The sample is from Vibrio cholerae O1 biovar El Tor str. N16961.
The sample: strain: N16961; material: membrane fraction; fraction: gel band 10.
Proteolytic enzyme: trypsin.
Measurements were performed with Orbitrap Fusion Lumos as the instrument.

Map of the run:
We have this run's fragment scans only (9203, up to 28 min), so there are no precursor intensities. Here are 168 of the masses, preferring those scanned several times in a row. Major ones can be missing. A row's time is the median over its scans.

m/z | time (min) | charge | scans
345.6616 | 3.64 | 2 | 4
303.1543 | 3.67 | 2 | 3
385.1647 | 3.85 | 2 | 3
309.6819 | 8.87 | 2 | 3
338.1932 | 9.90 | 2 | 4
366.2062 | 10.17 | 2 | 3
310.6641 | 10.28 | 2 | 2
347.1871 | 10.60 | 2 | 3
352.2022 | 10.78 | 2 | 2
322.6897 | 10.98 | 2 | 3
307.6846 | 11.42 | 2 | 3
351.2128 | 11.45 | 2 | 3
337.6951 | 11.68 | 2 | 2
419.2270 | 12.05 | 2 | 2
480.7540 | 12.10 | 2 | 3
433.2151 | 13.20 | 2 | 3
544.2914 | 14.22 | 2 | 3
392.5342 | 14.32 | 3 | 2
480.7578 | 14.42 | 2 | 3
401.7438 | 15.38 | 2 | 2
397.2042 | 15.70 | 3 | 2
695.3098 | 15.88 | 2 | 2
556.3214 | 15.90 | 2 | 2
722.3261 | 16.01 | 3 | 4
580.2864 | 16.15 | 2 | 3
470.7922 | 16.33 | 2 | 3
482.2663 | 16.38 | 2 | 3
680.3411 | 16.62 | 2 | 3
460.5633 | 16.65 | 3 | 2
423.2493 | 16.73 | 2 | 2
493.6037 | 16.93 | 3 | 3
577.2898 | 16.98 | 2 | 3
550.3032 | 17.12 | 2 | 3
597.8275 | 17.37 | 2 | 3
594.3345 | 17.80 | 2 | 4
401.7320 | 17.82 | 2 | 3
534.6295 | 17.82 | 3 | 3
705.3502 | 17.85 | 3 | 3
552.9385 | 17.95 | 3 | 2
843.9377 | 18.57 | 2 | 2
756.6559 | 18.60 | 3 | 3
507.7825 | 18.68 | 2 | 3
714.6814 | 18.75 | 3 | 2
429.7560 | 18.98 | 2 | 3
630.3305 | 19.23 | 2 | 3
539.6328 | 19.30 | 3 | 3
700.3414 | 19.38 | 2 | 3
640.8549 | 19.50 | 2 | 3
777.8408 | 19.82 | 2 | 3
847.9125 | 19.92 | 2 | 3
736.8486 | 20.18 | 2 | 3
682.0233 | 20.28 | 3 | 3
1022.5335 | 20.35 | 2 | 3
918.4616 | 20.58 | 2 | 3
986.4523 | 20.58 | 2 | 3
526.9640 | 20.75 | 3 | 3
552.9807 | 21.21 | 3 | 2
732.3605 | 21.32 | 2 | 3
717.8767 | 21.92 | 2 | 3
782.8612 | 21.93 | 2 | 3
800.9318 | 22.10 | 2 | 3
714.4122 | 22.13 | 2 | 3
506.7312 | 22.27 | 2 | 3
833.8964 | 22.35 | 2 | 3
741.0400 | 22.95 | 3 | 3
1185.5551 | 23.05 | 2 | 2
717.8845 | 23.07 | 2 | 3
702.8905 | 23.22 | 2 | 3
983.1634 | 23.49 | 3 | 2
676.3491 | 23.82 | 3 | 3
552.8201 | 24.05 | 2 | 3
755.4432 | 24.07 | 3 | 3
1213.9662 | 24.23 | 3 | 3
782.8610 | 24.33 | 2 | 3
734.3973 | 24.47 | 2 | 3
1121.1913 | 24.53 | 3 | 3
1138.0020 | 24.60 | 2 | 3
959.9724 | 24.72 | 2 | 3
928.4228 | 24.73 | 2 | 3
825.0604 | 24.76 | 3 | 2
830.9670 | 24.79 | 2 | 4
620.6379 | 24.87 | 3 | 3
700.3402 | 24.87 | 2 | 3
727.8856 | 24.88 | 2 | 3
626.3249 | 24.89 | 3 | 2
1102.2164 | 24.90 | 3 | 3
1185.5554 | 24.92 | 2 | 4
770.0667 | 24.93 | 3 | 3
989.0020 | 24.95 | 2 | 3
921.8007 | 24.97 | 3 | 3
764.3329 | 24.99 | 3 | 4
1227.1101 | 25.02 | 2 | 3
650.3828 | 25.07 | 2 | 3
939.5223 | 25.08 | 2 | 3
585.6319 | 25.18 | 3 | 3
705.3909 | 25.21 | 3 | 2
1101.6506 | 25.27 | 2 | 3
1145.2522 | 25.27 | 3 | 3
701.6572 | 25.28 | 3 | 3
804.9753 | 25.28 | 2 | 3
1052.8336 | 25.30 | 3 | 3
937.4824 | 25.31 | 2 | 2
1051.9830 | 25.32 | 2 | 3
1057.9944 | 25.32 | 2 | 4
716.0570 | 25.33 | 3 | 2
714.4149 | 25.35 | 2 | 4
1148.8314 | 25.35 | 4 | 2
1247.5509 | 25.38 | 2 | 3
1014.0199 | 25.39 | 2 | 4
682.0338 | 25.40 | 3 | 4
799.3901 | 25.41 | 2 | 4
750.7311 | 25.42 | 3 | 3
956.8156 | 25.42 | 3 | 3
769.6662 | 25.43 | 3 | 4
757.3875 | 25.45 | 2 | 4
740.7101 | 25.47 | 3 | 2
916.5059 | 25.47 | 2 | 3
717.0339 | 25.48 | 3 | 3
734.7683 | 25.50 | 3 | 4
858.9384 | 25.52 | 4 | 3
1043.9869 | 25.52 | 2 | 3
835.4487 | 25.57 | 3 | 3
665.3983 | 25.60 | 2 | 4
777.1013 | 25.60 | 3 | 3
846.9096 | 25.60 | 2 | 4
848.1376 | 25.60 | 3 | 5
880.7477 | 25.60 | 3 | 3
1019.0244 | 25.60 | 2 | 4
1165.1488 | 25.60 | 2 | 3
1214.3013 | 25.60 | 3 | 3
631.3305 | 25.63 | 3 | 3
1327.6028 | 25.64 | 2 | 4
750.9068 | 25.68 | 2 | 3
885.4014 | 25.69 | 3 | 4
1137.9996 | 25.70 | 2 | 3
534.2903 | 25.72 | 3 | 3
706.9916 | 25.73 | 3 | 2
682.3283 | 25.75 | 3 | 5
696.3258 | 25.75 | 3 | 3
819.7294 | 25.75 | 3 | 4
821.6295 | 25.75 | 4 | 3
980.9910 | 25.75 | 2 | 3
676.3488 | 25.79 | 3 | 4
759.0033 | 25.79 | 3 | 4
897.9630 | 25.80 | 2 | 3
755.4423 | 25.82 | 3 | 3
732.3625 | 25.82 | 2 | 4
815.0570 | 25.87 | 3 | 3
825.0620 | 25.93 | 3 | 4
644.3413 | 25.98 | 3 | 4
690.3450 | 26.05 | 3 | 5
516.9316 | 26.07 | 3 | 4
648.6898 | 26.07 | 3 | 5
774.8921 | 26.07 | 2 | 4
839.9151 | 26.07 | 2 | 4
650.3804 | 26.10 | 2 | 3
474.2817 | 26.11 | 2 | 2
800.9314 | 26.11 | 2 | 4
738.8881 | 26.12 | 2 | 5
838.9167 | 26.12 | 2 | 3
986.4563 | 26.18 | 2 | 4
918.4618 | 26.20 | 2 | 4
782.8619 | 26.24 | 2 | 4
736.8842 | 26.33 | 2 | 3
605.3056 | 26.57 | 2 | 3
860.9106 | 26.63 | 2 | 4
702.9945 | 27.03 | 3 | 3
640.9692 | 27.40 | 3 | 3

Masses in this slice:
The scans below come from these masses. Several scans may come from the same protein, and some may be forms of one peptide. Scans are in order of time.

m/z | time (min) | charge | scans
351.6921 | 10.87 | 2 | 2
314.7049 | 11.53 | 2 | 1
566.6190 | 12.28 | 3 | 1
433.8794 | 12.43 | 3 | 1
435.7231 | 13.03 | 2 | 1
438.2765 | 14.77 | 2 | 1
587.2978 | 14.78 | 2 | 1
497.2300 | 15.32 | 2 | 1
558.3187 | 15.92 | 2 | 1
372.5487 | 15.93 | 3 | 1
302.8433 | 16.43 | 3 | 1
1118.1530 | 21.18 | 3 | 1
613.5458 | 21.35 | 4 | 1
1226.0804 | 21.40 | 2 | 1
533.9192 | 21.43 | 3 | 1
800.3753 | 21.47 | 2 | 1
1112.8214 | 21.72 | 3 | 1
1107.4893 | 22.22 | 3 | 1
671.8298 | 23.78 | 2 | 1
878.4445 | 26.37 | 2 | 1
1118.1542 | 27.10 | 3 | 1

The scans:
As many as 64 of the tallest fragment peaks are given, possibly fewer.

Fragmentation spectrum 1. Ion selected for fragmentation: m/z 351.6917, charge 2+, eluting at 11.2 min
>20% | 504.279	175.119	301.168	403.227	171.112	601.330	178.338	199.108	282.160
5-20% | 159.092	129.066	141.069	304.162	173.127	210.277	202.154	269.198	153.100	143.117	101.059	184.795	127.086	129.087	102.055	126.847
Putative IDs: no peptide assigned

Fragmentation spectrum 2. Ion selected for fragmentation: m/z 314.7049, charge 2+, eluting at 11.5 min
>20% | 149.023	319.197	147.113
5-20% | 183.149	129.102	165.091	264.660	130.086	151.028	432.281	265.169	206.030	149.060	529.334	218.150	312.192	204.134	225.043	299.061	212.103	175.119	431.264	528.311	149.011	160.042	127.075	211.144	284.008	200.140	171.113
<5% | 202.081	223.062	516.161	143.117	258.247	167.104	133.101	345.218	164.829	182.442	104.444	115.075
Putative IDs: no peptide assigned

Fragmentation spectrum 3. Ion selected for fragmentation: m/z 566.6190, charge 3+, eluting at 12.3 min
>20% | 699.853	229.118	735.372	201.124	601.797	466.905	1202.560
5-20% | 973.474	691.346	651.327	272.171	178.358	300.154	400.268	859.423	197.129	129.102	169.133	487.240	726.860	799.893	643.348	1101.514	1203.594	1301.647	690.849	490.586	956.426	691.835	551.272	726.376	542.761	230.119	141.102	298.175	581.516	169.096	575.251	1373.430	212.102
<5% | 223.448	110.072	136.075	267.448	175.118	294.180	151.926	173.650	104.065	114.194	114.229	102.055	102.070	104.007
Putative IDs:
- VEAPVTQNSEQDKPR	99%
Protein: Ribonuclease E (rne, Q9KQG8)
Assignments:
y12²⁺: 699.853
b2: 229.118
y13²⁺: 735.372
a2: 201.124
y10²⁺: 601.797
y12³⁺: 466.905
y10: 1202.560
y8: 973.474
y12-NH3²⁺: 691.346
y11²⁺: 651.327
y2: 272.171
b3: 300.154
y3: 400.268
y7: 859.423
int. PV: 197.129
int. PV-CO: 169.133
y8²⁺: 487.240
y13-NH3²⁺: 726.860
y14²⁺: 799.893
y5: 643.348
y9: 1101.514
y11: 1301.647
y12-H2O²⁺: 690.849
y13³⁺: 490.586
y8-NH3: 956.426
y9²⁺: 551.272
y13-H2O²⁺: 726.376
y9-NH3²⁺: 542.761
int. AP-CO: 141.102
int. PVT: 298.175
int. AP: 169.096
y1: 175.118
imm. E: 102.055

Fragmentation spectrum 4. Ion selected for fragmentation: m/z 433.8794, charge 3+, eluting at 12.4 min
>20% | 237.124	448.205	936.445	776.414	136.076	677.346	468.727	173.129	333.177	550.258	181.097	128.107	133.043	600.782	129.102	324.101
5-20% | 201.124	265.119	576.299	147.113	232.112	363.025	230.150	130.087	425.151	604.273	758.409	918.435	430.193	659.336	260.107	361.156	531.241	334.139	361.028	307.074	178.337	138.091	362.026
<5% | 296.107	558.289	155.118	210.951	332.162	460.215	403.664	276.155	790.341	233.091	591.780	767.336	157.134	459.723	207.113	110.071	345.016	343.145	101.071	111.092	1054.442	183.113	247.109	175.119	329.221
Putative IDs:
- VTYC[Carbamidomethyl]VTKDGEK	99%
Protein: Hemolysin (VC_A0594, B1B1N2)
Assignments:
int. TY-CO: 237.124
y4: 448.205
y8: 936.445
y7: 776.414
imm. Y: 136.076
y6: 677.346
y8²⁺: 468.727
a2: 173.129
y3: 333.177
y9²⁺: 550.258
imm. C(cam): 133.043
y10²⁺: 600.782
y1-H2O: 129.102
int. YC[Carbamidomethyl]: 324.101
b2: 201.124
int. TY: 265.119
y5: 576.299
y1: 147.113
int. C[Carbamidomethyl]V-CO: 232.112
int. TK: 230.150
y1-NH3: 130.087
int. TYC[Carbamidomethyl]: 425.151
y7-H2O: 758.409
y8-H2O: 918.435
y4-H2O: 430.193
y6-H2O: 659.336
int. C[Carbamidomethyl]V: 260.107
int. C[Carbamidomethyl]VT: 361.156
int. YC[Carbamidomethyl]-CO: 296.107
y5-H2O: 558.289
y8-NH3²⁺: 460.215
y2: 276.155
y10-H2O²⁺: 591.780
y8-H2O²⁺: 459.723
int. C[Carbamidomethyl]VT-H2O: 343.145
b2-H2O: 183.113
int. TY-H2O: 247.109
int. VTK: 329.221

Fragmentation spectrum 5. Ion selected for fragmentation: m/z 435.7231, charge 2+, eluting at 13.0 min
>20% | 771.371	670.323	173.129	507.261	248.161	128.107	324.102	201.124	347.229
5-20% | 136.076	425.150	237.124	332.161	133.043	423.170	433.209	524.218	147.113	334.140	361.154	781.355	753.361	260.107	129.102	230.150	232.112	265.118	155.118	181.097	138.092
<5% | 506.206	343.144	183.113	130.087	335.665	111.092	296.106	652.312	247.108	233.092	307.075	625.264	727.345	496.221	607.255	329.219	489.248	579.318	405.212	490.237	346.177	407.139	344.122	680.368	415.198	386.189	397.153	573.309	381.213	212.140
Relative to scan 4, the neutral mass is about 429.18 Da lighter. Shared peaks include that scan's b2 and y1. Moved by the same mass, divided by the ion's charge: scan 4's y6 to 248.161 (y2 here), y7 to 347.229 (y3 here), y8 to 507.261 (y4 here), y9²⁺ to 335.665 (y5²⁺ here), y10²⁺ to 386.189 (y6²⁺ here).
Putative IDs:
- VTYC[Carbamidomethyl]VTK	99%
Protein: Hemolysin (VC_A0594, B1B1N2)
Assignments:
y6: 771.371
y5: 670.323
a2: 173.129
y4: 507.261
y2: 248.161
int. YC[Carbamidomethyl]: 324.102
b2: 201.124
y3: 347.229
imm. Y: 136.076
int. TYC[Carbamidomethyl]: 425.150
int. TY-CO: 237.124
imm. C(cam): 133.043
int. YC[Carbamidomethyl]V: 423.170
b4: 524.218
y1: 147.113
int. C[Carbamidomethyl]VT: 361.154
y6-H2O: 753.361
int. C[Carbamidomethyl]V: 260.107
y1-H2O: 129.102
y2-H2O: 230.150
int. C[Carbamidomethyl]V-CO: 232.112
int. TY: 265.118
b4-H2O: 506.206
int. C[Carbamidomethyl]VT-H2O: 343.144
b2-H2O: 183.113
y1-NH3: 130.087
y5²⁺: 335.665
int. YC[Carbamidomethyl]-CO: 296.106
y5-H2O: 652.312
int. TY-H2O: 247.108
a4: 496.221
y3-H2O: 329.219
y4-H2O: 489.248
y4-NH3: 490.237
b3-H2O: 346.177
int. TYC[Carbamidomethyl]-H2O: 407.139
y6²⁺: 386.189

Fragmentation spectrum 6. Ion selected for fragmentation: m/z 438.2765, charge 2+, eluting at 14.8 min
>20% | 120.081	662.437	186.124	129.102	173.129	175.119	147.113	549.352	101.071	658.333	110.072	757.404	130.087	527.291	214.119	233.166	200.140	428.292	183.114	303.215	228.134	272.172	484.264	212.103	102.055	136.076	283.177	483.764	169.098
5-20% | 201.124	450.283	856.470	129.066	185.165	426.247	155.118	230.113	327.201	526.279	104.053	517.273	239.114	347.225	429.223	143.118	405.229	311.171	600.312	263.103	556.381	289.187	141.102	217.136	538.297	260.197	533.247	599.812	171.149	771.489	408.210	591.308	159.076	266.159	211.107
Putative IDs:
- NVIVFKR	98%
Protein: NAD(P) transhydrogenase subunit beta (VC_A0564, Q9KM25)
Assignments:
imm. F: 120.081
y5: 662.437
a2: 186.124
y1: 175.119
y4: 549.352
b2: 214.119
y2: 303.215
y3: 450.283
b3: 327.201
Probably mixed in: GATVQVVMTHAAK, charge 3, m/z 438.24; its peaks: b2 129.066, y1 147.113, b3 230.113, y3 289.187, y4 426.247, y5 527.291, y6 658.333, y7 757.404, y8 856.470

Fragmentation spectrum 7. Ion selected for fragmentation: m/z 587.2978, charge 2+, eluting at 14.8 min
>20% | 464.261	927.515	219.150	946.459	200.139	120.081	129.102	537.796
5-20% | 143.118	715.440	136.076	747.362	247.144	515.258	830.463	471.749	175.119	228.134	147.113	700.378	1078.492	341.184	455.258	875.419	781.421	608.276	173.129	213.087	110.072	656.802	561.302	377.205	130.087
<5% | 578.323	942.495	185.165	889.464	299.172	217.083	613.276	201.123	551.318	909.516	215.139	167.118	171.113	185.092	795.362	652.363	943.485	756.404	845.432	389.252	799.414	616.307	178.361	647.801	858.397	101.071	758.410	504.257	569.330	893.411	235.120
Putative IDs:
- NIAQGEGDLTR	99%
Protein: Methyl-accepting chemotaxis protein (VC_0282, Q9KV74)
Assignments:
y9: 946.459
a2: 200.139
y7: 747.362
y1: 175.119
b2: 228.134
y8: 875.419
y5: 561.302
b3: 299.172
y3: 389.252
y8-NH3: 858.397
imm. Q: 101.071

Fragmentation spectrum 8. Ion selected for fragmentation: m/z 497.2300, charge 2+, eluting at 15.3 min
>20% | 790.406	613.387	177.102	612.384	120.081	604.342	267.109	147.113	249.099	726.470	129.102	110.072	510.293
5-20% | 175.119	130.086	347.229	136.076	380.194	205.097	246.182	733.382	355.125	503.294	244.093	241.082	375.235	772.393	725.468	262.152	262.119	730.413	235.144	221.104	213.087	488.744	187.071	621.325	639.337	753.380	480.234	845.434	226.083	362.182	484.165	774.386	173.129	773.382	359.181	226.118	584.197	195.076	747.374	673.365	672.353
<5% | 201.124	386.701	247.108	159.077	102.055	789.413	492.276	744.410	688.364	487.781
Putative IDs:
- [Gln->pyro-Glu]-QENEYTVK	99%
Protein: Hemolysin (VC_A0594, B1B1N2)
Assignments:
y1: 147.113
y1-H2O: 129.102
y4: 510.293
y1-NH3: 130.086
y3: 347.229
imm. Y: 136.076
y2: 246.182
b3: 355.125
b2: 241.082
a2: 213.087
y5-H2O: 621.325
y5: 639.337
y6: 753.380
b4: 484.165
imm. E: 102.055

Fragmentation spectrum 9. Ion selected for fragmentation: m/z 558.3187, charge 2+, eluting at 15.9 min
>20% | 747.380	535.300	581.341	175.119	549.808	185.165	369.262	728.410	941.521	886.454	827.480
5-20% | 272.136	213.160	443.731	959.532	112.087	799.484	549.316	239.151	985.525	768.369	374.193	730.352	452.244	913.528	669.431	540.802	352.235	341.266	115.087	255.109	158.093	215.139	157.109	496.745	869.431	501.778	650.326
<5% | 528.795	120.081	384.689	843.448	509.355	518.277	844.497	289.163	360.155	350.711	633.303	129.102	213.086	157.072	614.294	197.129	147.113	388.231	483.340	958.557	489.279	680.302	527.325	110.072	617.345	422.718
Putative IDs:
- LVRPDFVNR	99%
Protein: Ribonuclease E (rne, Q9KQG8)
Assignments:
y6: 747.380
y4: 535.300
b5: 581.341
y1: 175.119
parent-NH3²⁺: 549.808
a2: 185.165
b3: 369.262
b6: 728.410
b8: 941.521
y7-NH3: 886.454
b7: 827.480
y2-NH3: 272.136
b2: 213.160
y7-NH3²⁺: 443.731
imm. R-NH3: 112.087
a7: 799.484
parent-H2O²⁺: 549.316
y8-NH3: 985.525
y6²⁺: 374.193
y6-NH3: 730.352
y7²⁺: 452.244
a8: 913.528
b3-NH3: 352.235
a3: 341.266
y1-NH3: 158.093
y1-H2O: 157.109
y8²⁺: 501.778
y5: 650.326
imm. F: 120.081
y4-NH3: 518.277
y2: 289.163
int. PDF: 360.155
y5-NH3: 633.303
int. PD: 213.086
y3: 388.231

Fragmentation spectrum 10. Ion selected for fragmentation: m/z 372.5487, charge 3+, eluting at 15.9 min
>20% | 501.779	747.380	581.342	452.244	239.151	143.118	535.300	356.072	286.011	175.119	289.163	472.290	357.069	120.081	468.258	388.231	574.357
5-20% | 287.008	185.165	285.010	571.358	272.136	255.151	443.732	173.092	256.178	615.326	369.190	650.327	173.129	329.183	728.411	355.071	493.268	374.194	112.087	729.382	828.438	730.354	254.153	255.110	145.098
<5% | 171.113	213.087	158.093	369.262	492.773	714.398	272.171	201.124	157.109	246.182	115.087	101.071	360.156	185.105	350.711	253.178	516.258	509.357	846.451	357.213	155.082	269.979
The same neutral mass as scan 9, at another charge and at about the same time. Recurring here: that scan's y2, y3, y4, y5, y6, y6²⁺, y7²⁺ and y8²⁺.
Putative IDs:
- LVRPDFVNR	99%
Protein: Ribonuclease E (rne, Q9KQG8)
Assignments:
y8²⁺: 501.779
y6: 747.380
b5: 581.342
y7²⁺: 452.244
y4: 535.300
y1: 175.119
y2: 289.163
imm. F: 120.081
int. VRPD: 468.258
y3: 388.231
a2: 185.165
y2-NH3: 272.136
y7-NH3²⁺: 443.732
int. VR: 256.178
int. RPD: 369.190
y5: 650.327
b6: 728.411
y8-NH3²⁺: 493.268
y6²⁺: 374.194
imm. R-NH3: 112.087
y6-NH3: 730.354
int. PD: 213.087
y1-NH3: 158.093
b3: 369.262
y8-H2O²⁺: 492.773
y1-H2O: 157.109
int. PDF: 360.156
int. RPDF: 516.258

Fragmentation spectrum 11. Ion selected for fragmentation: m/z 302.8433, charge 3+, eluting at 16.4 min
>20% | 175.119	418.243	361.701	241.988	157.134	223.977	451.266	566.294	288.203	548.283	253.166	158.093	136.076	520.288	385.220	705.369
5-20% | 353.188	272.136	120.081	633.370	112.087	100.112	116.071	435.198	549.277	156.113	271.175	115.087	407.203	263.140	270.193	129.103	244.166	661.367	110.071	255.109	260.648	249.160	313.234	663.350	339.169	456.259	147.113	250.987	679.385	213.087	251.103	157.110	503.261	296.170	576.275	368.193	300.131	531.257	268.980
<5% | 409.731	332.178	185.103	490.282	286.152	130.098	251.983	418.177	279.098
Putative IDs:
- AIRDYLR	99%
Protein: Ribonuclease E (rne, Q9KQG8)
Assignments:
y1: 175.119
y6²⁺: 418.243
y5²⁺: 361.701
a2: 157.134
y3: 451.266
y4: 566.294
y2: 288.203
y4-H2O: 548.283
y1-NH3: 158.093
imm. Y: 136.076
int. IRD: 385.220
y5-NH3: 705.369
y5-NH3²⁺: 353.188
int. RD: 272.136
imm. R-NH3: 112.087
int. RDY: 435.198
y2-NH3: 271.175
y2-H2O: 270.193
a3: 313.234
b4: 456.259
int. DY-CO: 251.103
y1-H2O: 157.110
y6-NH3²⁺: 409.731
int. DY: 279.098

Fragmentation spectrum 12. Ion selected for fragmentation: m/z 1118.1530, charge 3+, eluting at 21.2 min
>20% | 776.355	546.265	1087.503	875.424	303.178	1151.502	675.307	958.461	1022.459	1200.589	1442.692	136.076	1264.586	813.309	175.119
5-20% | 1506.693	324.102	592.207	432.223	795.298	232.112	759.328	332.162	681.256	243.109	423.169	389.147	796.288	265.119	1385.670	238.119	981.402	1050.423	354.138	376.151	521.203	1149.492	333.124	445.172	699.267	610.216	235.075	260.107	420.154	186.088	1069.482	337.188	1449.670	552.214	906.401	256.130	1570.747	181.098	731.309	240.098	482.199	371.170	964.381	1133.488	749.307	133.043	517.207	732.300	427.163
Putative IDs:
- EYTSM[Oxidation]ANPASVYC[Carbamidomethyl]VEQGGQLEM[Oxidation]VTENEQR	99%
Protein: Hemolysin (VC_A0594, B1B1N2)
Assignments:
y6: 776.355
y4: 546.265
y9-CH4SO: 1087.503
y7: 875.424
y2: 303.178
y9: 1151.502
y5: 675.307
y8-CH4SO: 958.461
y8: 1022.459
y10-CH4SO: 1200.589
y13-CH4SO: 1442.692
imm. Y: 136.076
y10: 1264.586
b7: 813.309
y1: 175.119
y13: 1506.693
int. YC[Carbamidomethyl]: 324.102
y3: 432.223
b7-H2O: 795.298
int. C[Carbamidomethyl]V-CO: 232.112
y6-NH3: 759.328
b6-H2O: 681.256
int. QGG: 243.109
int. VYC[Carbamidomethyl]: 423.169
int. C[Carbamidomethyl]VE: 389.147
b7-NH3: 796.288
a2: 265.119
y12-CH4SO: 1385.670
int. PAS-H2O: 238.119
b9: 981.402
b10-H2O: 1050.423
b3-H2O: 376.151
b11-H2O: 1149.492
int. M[Oxidation]AN: 333.124
b6: 699.267
b5-H2O: 610.216
int. SM[Oxidation]: 235.075
int. C[Carbamidomethyl]V: 260.107
int. SM[Oxidation]AN: 420.154
int. AN: 186.088
y12: 1449.670
int. YC[Carbamidomethyl]VE: 552.214
int. PAS: 256.130
y14-CH4SO: 1570.747
int. QGGQ: 371.170
b9-NH3: 964.381
y9-H2O: 1133.488
b7-CH4SO: 749.307
imm. C(cam): 133.043
int. C[Carbamidomethyl]VEQ: 517.207

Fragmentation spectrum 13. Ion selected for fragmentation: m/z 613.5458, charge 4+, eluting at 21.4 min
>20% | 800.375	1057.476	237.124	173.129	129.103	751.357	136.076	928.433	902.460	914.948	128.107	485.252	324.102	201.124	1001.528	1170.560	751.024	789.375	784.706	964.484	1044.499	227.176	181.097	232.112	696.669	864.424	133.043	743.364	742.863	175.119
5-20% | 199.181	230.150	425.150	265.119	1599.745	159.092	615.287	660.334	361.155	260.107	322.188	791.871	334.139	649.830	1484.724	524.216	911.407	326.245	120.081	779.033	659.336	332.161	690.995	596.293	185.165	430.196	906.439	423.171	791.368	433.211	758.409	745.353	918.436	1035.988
Compared with scan 4, the neutral mass is about 1151.54 Da heavier. Recurring here: that scan's b2. Shifted by that mass, divided by the ion's charge: scan 4's y3 to 1484.724 (y11 here), y4 to 1599.745 (y12 here), y8²⁺ to 1044.499 (y16²⁺ here).
Putative IDs:
- VTYC[Carbamidomethyl]VTKDGEKIEQWEYFR	99%
Protein: Hemolysin (VC_A0594, B1B1N2)
Assignments:
y5: 800.375
y7: 1057.476
int. TY-CO: 237.124
a2: 173.129
y17³⁺ iso1: 751.357
imm. Y: 136.076
y6: 928.433
y14²⁺: 914.948
y3: 485.252
int. YC[Carbamidomethyl]: 324.102
b2: 201.124
y8: 1170.560
y17³⁺: 751.024
y18³⁺: 784.706
y15²⁺: 964.484
y16²⁺: 1044.499
int. C[Carbamidomethyl]V-CO: 232.112
y16³⁺: 696.669
y13²⁺: 864.424
imm. C(cam): 133.043
y11²⁺ iso1: 743.364
y11²⁺: 742.863
y1: 175.119
int. TK: 230.150
int. TYC[Carbamidomethyl]: 425.150
int. TY: 265.119
y12: 1599.745
imm. W: 159.092
int. C[Carbamidomethyl]VT: 361.155
int. C[Carbamidomethyl]V: 260.107
y2: 322.188
y12-NH3²⁺: 791.871
y9²⁺: 649.830
y11: 1484.724
b4: 524.216
y6-NH3: 911.407
imm. F: 120.081
int. KDGE: 430.196
y14-NH3²⁺: 906.439
int. YC[Carbamidomethyl]V: 423.171
y12-H2O²⁺: 791.368
y16-NH3²⁺: 1035.988

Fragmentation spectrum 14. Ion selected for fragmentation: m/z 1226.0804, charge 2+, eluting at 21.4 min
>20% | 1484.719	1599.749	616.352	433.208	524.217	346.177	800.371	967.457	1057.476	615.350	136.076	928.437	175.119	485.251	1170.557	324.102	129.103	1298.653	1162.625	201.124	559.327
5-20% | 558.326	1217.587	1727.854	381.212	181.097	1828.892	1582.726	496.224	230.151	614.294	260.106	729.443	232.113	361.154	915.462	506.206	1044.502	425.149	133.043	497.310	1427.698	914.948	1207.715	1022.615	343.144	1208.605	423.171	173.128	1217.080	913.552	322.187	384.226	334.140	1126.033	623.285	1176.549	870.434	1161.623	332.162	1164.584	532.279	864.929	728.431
Same neutral mass as scan 13, in a different charge state and at about the same time. The peaks in common include scan 13's y5, y6, y7, y8, y11, y12, y14²⁺ and y16²⁺.
Putative IDs:
- VTYC[Carbamidomethyl]VTKDGEKIEQWEYFR	99%
Protein: Hemolysin (VC_A0594, B1B1N2)
Assignments:
y11: 1484.719
y12: 1599.749
b4: 524.217
b3-H2O: 346.177
y5: 800.371
b8: 967.457
y7: 1057.476
imm. Y: 136.076
y6: 928.437
y1: 175.119
y3: 485.251
y8: 1170.557
int. YC[Carbamidomethyl]: 324.102
y9: 1298.653
b2: 201.124
parent-NH3²⁺: 1217.587
y13: 1727.854
y14: 1828.892
y12-NH3: 1582.726
a4: 496.224
int. TK: 230.151
y4: 614.294
int. C[Carbamidomethyl]V: 260.106
int. C[Carbamidomethyl]V-CO: 232.113
int. C[Carbamidomethyl]VT: 361.154
b4-H2O: 506.206
y16²⁺: 1044.502
int. TYC[Carbamidomethyl]: 425.149
imm. C(cam): 133.043
y10: 1427.698
y14²⁺: 914.948
int. C[Carbamidomethyl]VT-H2O: 343.144
int. YC[Carbamidomethyl]V: 423.171
a2: 173.128
parent-H2O²⁺: 1217.080
y2: 322.187
y17²⁺: 1126.033
b5: 623.285
y18²⁺: 1176.549

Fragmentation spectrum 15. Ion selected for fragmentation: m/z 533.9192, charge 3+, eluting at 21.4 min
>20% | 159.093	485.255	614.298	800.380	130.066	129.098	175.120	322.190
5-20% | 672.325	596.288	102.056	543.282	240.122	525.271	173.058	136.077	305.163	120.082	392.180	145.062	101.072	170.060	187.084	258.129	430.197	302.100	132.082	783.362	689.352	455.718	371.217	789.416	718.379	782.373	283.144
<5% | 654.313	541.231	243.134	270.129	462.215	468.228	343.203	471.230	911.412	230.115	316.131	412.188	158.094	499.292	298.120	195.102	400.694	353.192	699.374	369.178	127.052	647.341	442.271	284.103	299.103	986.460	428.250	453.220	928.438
Relative to scan 14, this peptide measures about 851.41 Da lighter. The peaks in common include scan 14's y1, y2, y3, y4 and y6.
Putative IDs:
- DGEKIEQWEYFR	99%
Protein: Hemolysin (VC_A0594, B1B1N2)
Assignments:
imm. W: 159.093
y3: 485.255
y4: 614.298
b7: 800.380
y1: 175.120
y2: 322.190
b6: 672.325
y4-H2O: 596.288
imm. E: 102.056
b5: 543.282
b5-H2O: 525.271
b2: 173.058
imm. Y: 136.077
y2-NH3: 305.163
imm. F: 120.082
b7-NH3²⁺: 392.180
a2: 145.062
imm. Q: 101.072
b4: 430.197
b3: 302.100
b7-NH3: 783.362
y6-H2O²⁺: 455.718
b7-H2O: 782.373
b6-H2O: 654.313
y3²⁺: 243.134
y3-NH3: 468.228
y6-NH3: 911.412
int. WE: 316.131
b4-H2O: 412.188
y1-NH3: 158.094
int. KIEQ: 499.292
int. WE-H2O: 298.120
b7²⁺: 400.694
b8: 986.460
y6: 928.438
Probably mixed in: TQLVEQIAANADISK, charge 3, m/z 534.29; its peaks: b2 230.115, b3 343.203, b4 442.271, y6 647.341, b6 699.374, y7 718.379, y8 789.416

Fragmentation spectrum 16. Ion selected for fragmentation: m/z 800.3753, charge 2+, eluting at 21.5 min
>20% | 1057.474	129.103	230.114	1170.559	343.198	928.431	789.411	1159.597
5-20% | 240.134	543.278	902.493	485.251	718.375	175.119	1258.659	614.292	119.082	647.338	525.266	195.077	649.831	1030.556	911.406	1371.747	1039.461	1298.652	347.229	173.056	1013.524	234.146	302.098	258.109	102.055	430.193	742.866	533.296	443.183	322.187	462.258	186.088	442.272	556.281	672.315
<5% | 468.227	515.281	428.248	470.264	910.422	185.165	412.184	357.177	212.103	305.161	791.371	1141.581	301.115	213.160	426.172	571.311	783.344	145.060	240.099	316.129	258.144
Same neutral mass as scan 15, in a different charge state and at about the same time. Recurring here: that scan's b4, b5, b6, y1, y2, y3, y4 and y6.
Putative IDs:
- DGEKIEQWEYFR	99%
Protein: Hemolysin (VC_A0594, B1B1N2)
Assignments:
y7: 1057.474
y8: 1170.559
y6: 928.431
int. EK-H2O: 240.134
b5: 543.278
y3: 485.251
y1: 175.119
y4: 614.292
b5-H2O: 525.266
y9²⁺: 649.831
y6-NH3: 911.406
y7-H2O: 1039.461
y9: 1298.652
b2: 173.056
b3: 302.098
int. EQ: 258.109
imm. E: 102.055
b4: 430.193
y11²⁺: 742.866
y2: 322.187
b6: 672.315
y3-NH3: 468.227
a5: 515.281
int. GEKI: 428.248
y6-H2O: 910.422
b4-H2O: 412.184
y2-NH3: 305.161
parent-H2O²⁺: 791.371
a2: 145.060
int. EQ-H2O: 240.099
int. WE: 316.129
int. EK: 258.144
Probably mixed in: TQLVEQIAANADISK, charge 2, m/z 800.93; its peaks: b2 230.114, y2 234.146, b3 343.198, y3 347.229, y4 462.258, y5 533.296, b5 571.311, y6 647.338, y7 718.375, y8 789.411, y9 902.493, y10 1030.556, y11 1159.597, y12 1258.659, y13 1371.747

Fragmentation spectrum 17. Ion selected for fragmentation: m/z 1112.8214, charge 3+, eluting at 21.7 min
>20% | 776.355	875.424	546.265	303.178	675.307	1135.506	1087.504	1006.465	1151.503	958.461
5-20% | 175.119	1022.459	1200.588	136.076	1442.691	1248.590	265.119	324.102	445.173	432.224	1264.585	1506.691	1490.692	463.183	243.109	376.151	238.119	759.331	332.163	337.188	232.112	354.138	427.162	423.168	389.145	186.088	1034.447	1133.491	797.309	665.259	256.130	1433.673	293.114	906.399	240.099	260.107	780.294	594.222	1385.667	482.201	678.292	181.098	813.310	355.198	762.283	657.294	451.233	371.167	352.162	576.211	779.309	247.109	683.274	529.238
Relative to scan 12, this peptide measures about 15.99 Da lighter. Recurring here: that scan's y3, y4, y5, y6, y7, y8, y10 and y13. Moved by the same mass: that scan's b6 to 683.274, b7 to 797.309.
Putative IDs:
- EYTSMANPASVYC[Carbamidomethyl]VEQGGQLEM[Oxidation]VTENEQR	99%
Protein: Hemolysin (VC_A0594, B1B1N2)
Assignments:
y6: 776.355
y7: 875.424
y4: 546.265
y2: 303.178
y5: 675.307
y9-CH4SO: 1087.504
b11: 1151.503
y8-CH4SO: 958.461
y1: 175.119
y8: 1022.459
y10-CH4SO: 1200.588
imm. Y: 136.076
y13-CH4SO: 1442.691
a2: 265.119
int. YC[Carbamidomethyl]: 324.102
y3: 432.224
y10: 1264.585
y13: 1506.691
b4-H2O: 463.183
int. QGG: 243.109
b3-H2O: 376.151
int. PAS-H2O: 238.119
y6-NH3: 759.331
int. C[Carbamidomethyl]V-CO: 232.112
int. VYC[Carbamidomethyl]: 423.168
int. AN: 186.088
b11-H2O: 1133.491
b7: 797.309
b6-H2O: 665.259
int. PAS: 256.130
b2: 293.114
int. C[Carbamidomethyl]V: 260.107
b7-NH3: 780.294
b5-H2O: 594.222
y12-CH4SO: 1385.667
int. PASVYC[Carbamidomethyl]: 678.292
int. PASV: 355.198
y5-H2O: 657.294
int. QGGQ: 371.167
b7-H2O: 779.309
b6: 683.274
y4-NH3: 529.238

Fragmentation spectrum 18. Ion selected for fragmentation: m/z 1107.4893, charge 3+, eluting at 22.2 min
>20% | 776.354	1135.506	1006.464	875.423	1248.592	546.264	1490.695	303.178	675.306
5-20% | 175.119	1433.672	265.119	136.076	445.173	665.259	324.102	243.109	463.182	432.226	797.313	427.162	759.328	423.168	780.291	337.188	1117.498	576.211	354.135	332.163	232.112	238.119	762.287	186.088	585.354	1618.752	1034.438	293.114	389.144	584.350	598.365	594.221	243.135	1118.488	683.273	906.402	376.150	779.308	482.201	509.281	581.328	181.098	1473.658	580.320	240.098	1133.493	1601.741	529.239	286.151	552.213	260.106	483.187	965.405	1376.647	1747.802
Relative to scan 17, the neutral mass is about 16.00 Da lighter. Recurring here: that scan's b6, b7, y1, y2, y4, y5, y6 and y7. Shifted by that mass: that scan's y8 to 1006.464, y10 to 1248.592, y13 to 1490.695.
Putative IDs:
- EYTSMANPASVYC[Carbamidomethyl]VEQGGQLEMVTENEQR	99%
Protein: Hemolysin (VC_A0594, B1B1N2)
Assignments:
y6: 776.354
y9: 1135.506
y8: 1006.464
y7: 875.423
y10: 1248.592
y4: 546.264
y13: 1490.695
y2: 303.178
y5: 675.306
y1: 175.119
y12: 1433.672
a2: 265.119
imm. Y: 136.076
b6-H2O: 665.259
int. YC[Carbamidomethyl]: 324.102
int. QGG: 243.109
b4-H2O: 463.182
b7: 797.313
y6-NH3: 759.328
int. VYC[Carbamidomethyl]: 423.168
b7-NH3: 780.291
y9-H2O: 1117.498
int. MVT: 332.163
int. C[Carbamidomethyl]V-CO: 232.112
int. AN: 186.088
y14: 1618.752
b2: 293.114
b5-H2O: 594.221
int. LE: 243.135
y9-NH3: 1118.488
b6: 683.273
b3-H2O: 376.150
b7-H2O: 779.308
y13-NH3: 1473.658
b11-H2O: 1133.493
y4-NH3: 529.239
y2-NH3: 286.151
int. YC[Carbamidomethyl]VE: 552.213
int. C[Carbamidomethyl]V: 260.106
b9: 965.405
y11: 1376.647
y15: 1747.802

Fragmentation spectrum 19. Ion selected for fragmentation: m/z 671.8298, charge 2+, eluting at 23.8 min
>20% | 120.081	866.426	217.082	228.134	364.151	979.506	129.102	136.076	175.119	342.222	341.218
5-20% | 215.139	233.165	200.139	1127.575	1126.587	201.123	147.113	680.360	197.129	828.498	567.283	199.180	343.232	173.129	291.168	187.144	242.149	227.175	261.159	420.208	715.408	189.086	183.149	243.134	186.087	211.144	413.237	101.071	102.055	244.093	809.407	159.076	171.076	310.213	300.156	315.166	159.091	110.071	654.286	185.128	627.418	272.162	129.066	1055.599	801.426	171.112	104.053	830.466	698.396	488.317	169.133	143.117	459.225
Putative IDs:
- TDFLGELFEGSK	99%
Protein: Thymidine kinase (tdk, Q9KST9)
Assignments:
imm. F: 120.081
y8: 866.426
b2: 217.082
b3: 364.151
y9: 979.506
y1-H2O: 129.102
y10: 1126.587
y1: 147.113
y6: 680.360
y5: 567.283
y3: 291.168
y4: 420.208
a2: 189.086
int. LGEL: 413.237
imm. E: 102.055
y7: 809.407
int. LGE: 300.156
b4-H2O: 459.225

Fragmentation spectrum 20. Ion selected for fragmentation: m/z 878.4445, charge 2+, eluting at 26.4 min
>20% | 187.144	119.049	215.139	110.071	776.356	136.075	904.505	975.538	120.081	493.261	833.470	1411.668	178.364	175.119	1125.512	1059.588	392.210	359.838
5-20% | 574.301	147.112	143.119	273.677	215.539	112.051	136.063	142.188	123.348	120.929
Putative IDs: not identified

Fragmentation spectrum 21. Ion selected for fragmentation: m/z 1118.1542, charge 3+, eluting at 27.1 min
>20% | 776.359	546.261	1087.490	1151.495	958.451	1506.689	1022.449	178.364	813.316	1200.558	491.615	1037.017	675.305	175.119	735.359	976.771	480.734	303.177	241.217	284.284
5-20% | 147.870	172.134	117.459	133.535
The same precursor as scan 12, but 6 min later. Recurring here: that scan's y1, y2, y4, y5, y6, y8, y9 and y13.
Putative IDs:
- EYTSM[Oxidation]ANPASVYC[Carbamidomethyl]VEQGGQLEM[Oxidation]VTENEQR	90%
Protein: Hemolysin (VC_A0594, B1B1N2)
Assignments:
y6: 776.359
y4: 546.261
y9: 1151.495
y13: 1506.689
y8: 1022.449
b7: 813.316
y5: 675.305
y1: 175.119
y2: 303.177

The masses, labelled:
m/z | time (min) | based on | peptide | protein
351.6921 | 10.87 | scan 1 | no label | -
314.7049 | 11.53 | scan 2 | no label | -
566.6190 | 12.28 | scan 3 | VEAPVTQNSEQDKPR | rne
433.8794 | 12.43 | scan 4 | VTYC[Carbamidomethyl]VTKDGEK | Hemolysin (B1B1N2)
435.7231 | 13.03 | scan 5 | VTYC[Carbamidomethyl]VTK | Hemolysin (B1B1N2)
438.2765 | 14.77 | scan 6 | NVIVFKR | NAD(P) transhydrogenase subunit beta (Q9KM25)
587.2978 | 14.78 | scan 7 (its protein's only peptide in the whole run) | NIAQGEGDLTR | Methyl-accepting chemotaxis protein (Q9KV74) (rests on one peptide)
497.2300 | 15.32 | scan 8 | [Gln->pyro-Glu]-QENEYTVK | Hemolysin (B1B1N2)
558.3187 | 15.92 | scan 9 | LVRPDFVNR | rne
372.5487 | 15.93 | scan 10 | LVRPDFVNR | rne
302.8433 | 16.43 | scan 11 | AIRDYLR | rne
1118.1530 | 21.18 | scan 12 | EYTSM[Oxidation]ANPASVYC[Carbamidomethyl]VEQGGQLEM[Oxidation]VTENEQR | Hemolysin (B1B1N2)
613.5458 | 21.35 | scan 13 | VTYC[Carbamidomethyl]VTKDGEKIEQWEYFR | Hemolysin (B1B1N2)
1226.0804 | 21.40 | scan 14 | VTYC[Carbamidomethyl]VTKDGEKIEQWEYFR | Hemolysin (B1B1N2)
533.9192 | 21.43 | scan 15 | DGEKIEQWEYFR | Hemolysin (B1B1N2)
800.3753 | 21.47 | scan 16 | DGEKIEQWEYFR | Hemolysin (B1B1N2)
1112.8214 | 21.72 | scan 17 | EYTSMANPASVYC[Carbamidomethyl]VEQGGQLEM[Oxidation]VTENEQR | Hemolysin (B1B1N2)
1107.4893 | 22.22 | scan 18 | EYTSMANPASVYC[Carbamidomethyl]VEQGGQLEMVTENEQR | Hemolysin (B1B1N2)
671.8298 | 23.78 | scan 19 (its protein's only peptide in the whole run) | TDFLGELFEGSK | tdk (rests on one peptide)
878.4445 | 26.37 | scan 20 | no label | -
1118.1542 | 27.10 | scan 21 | EYTSM[Oxidation]ANPASVYC[Carbamidomethyl]VEQGGQLEM[Oxidation]VTENEQR | Hemolysin (B1B1N2)

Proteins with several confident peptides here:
- Scans 3, 9, 10 and 11: 3 peptides of Ribonuclease E (rne, Q9KQG8). These scans cover residues 217-223, 246-254 and 586-600 of its 1052 residues.
- Scans 4, 5, 8, 12, 13, 14, 15, 16, 17, 18 and 21: 6 peptides of Hemolysin (VC_A0594, B1B1N2). These scans cover residues 32-87 of its 93 residues.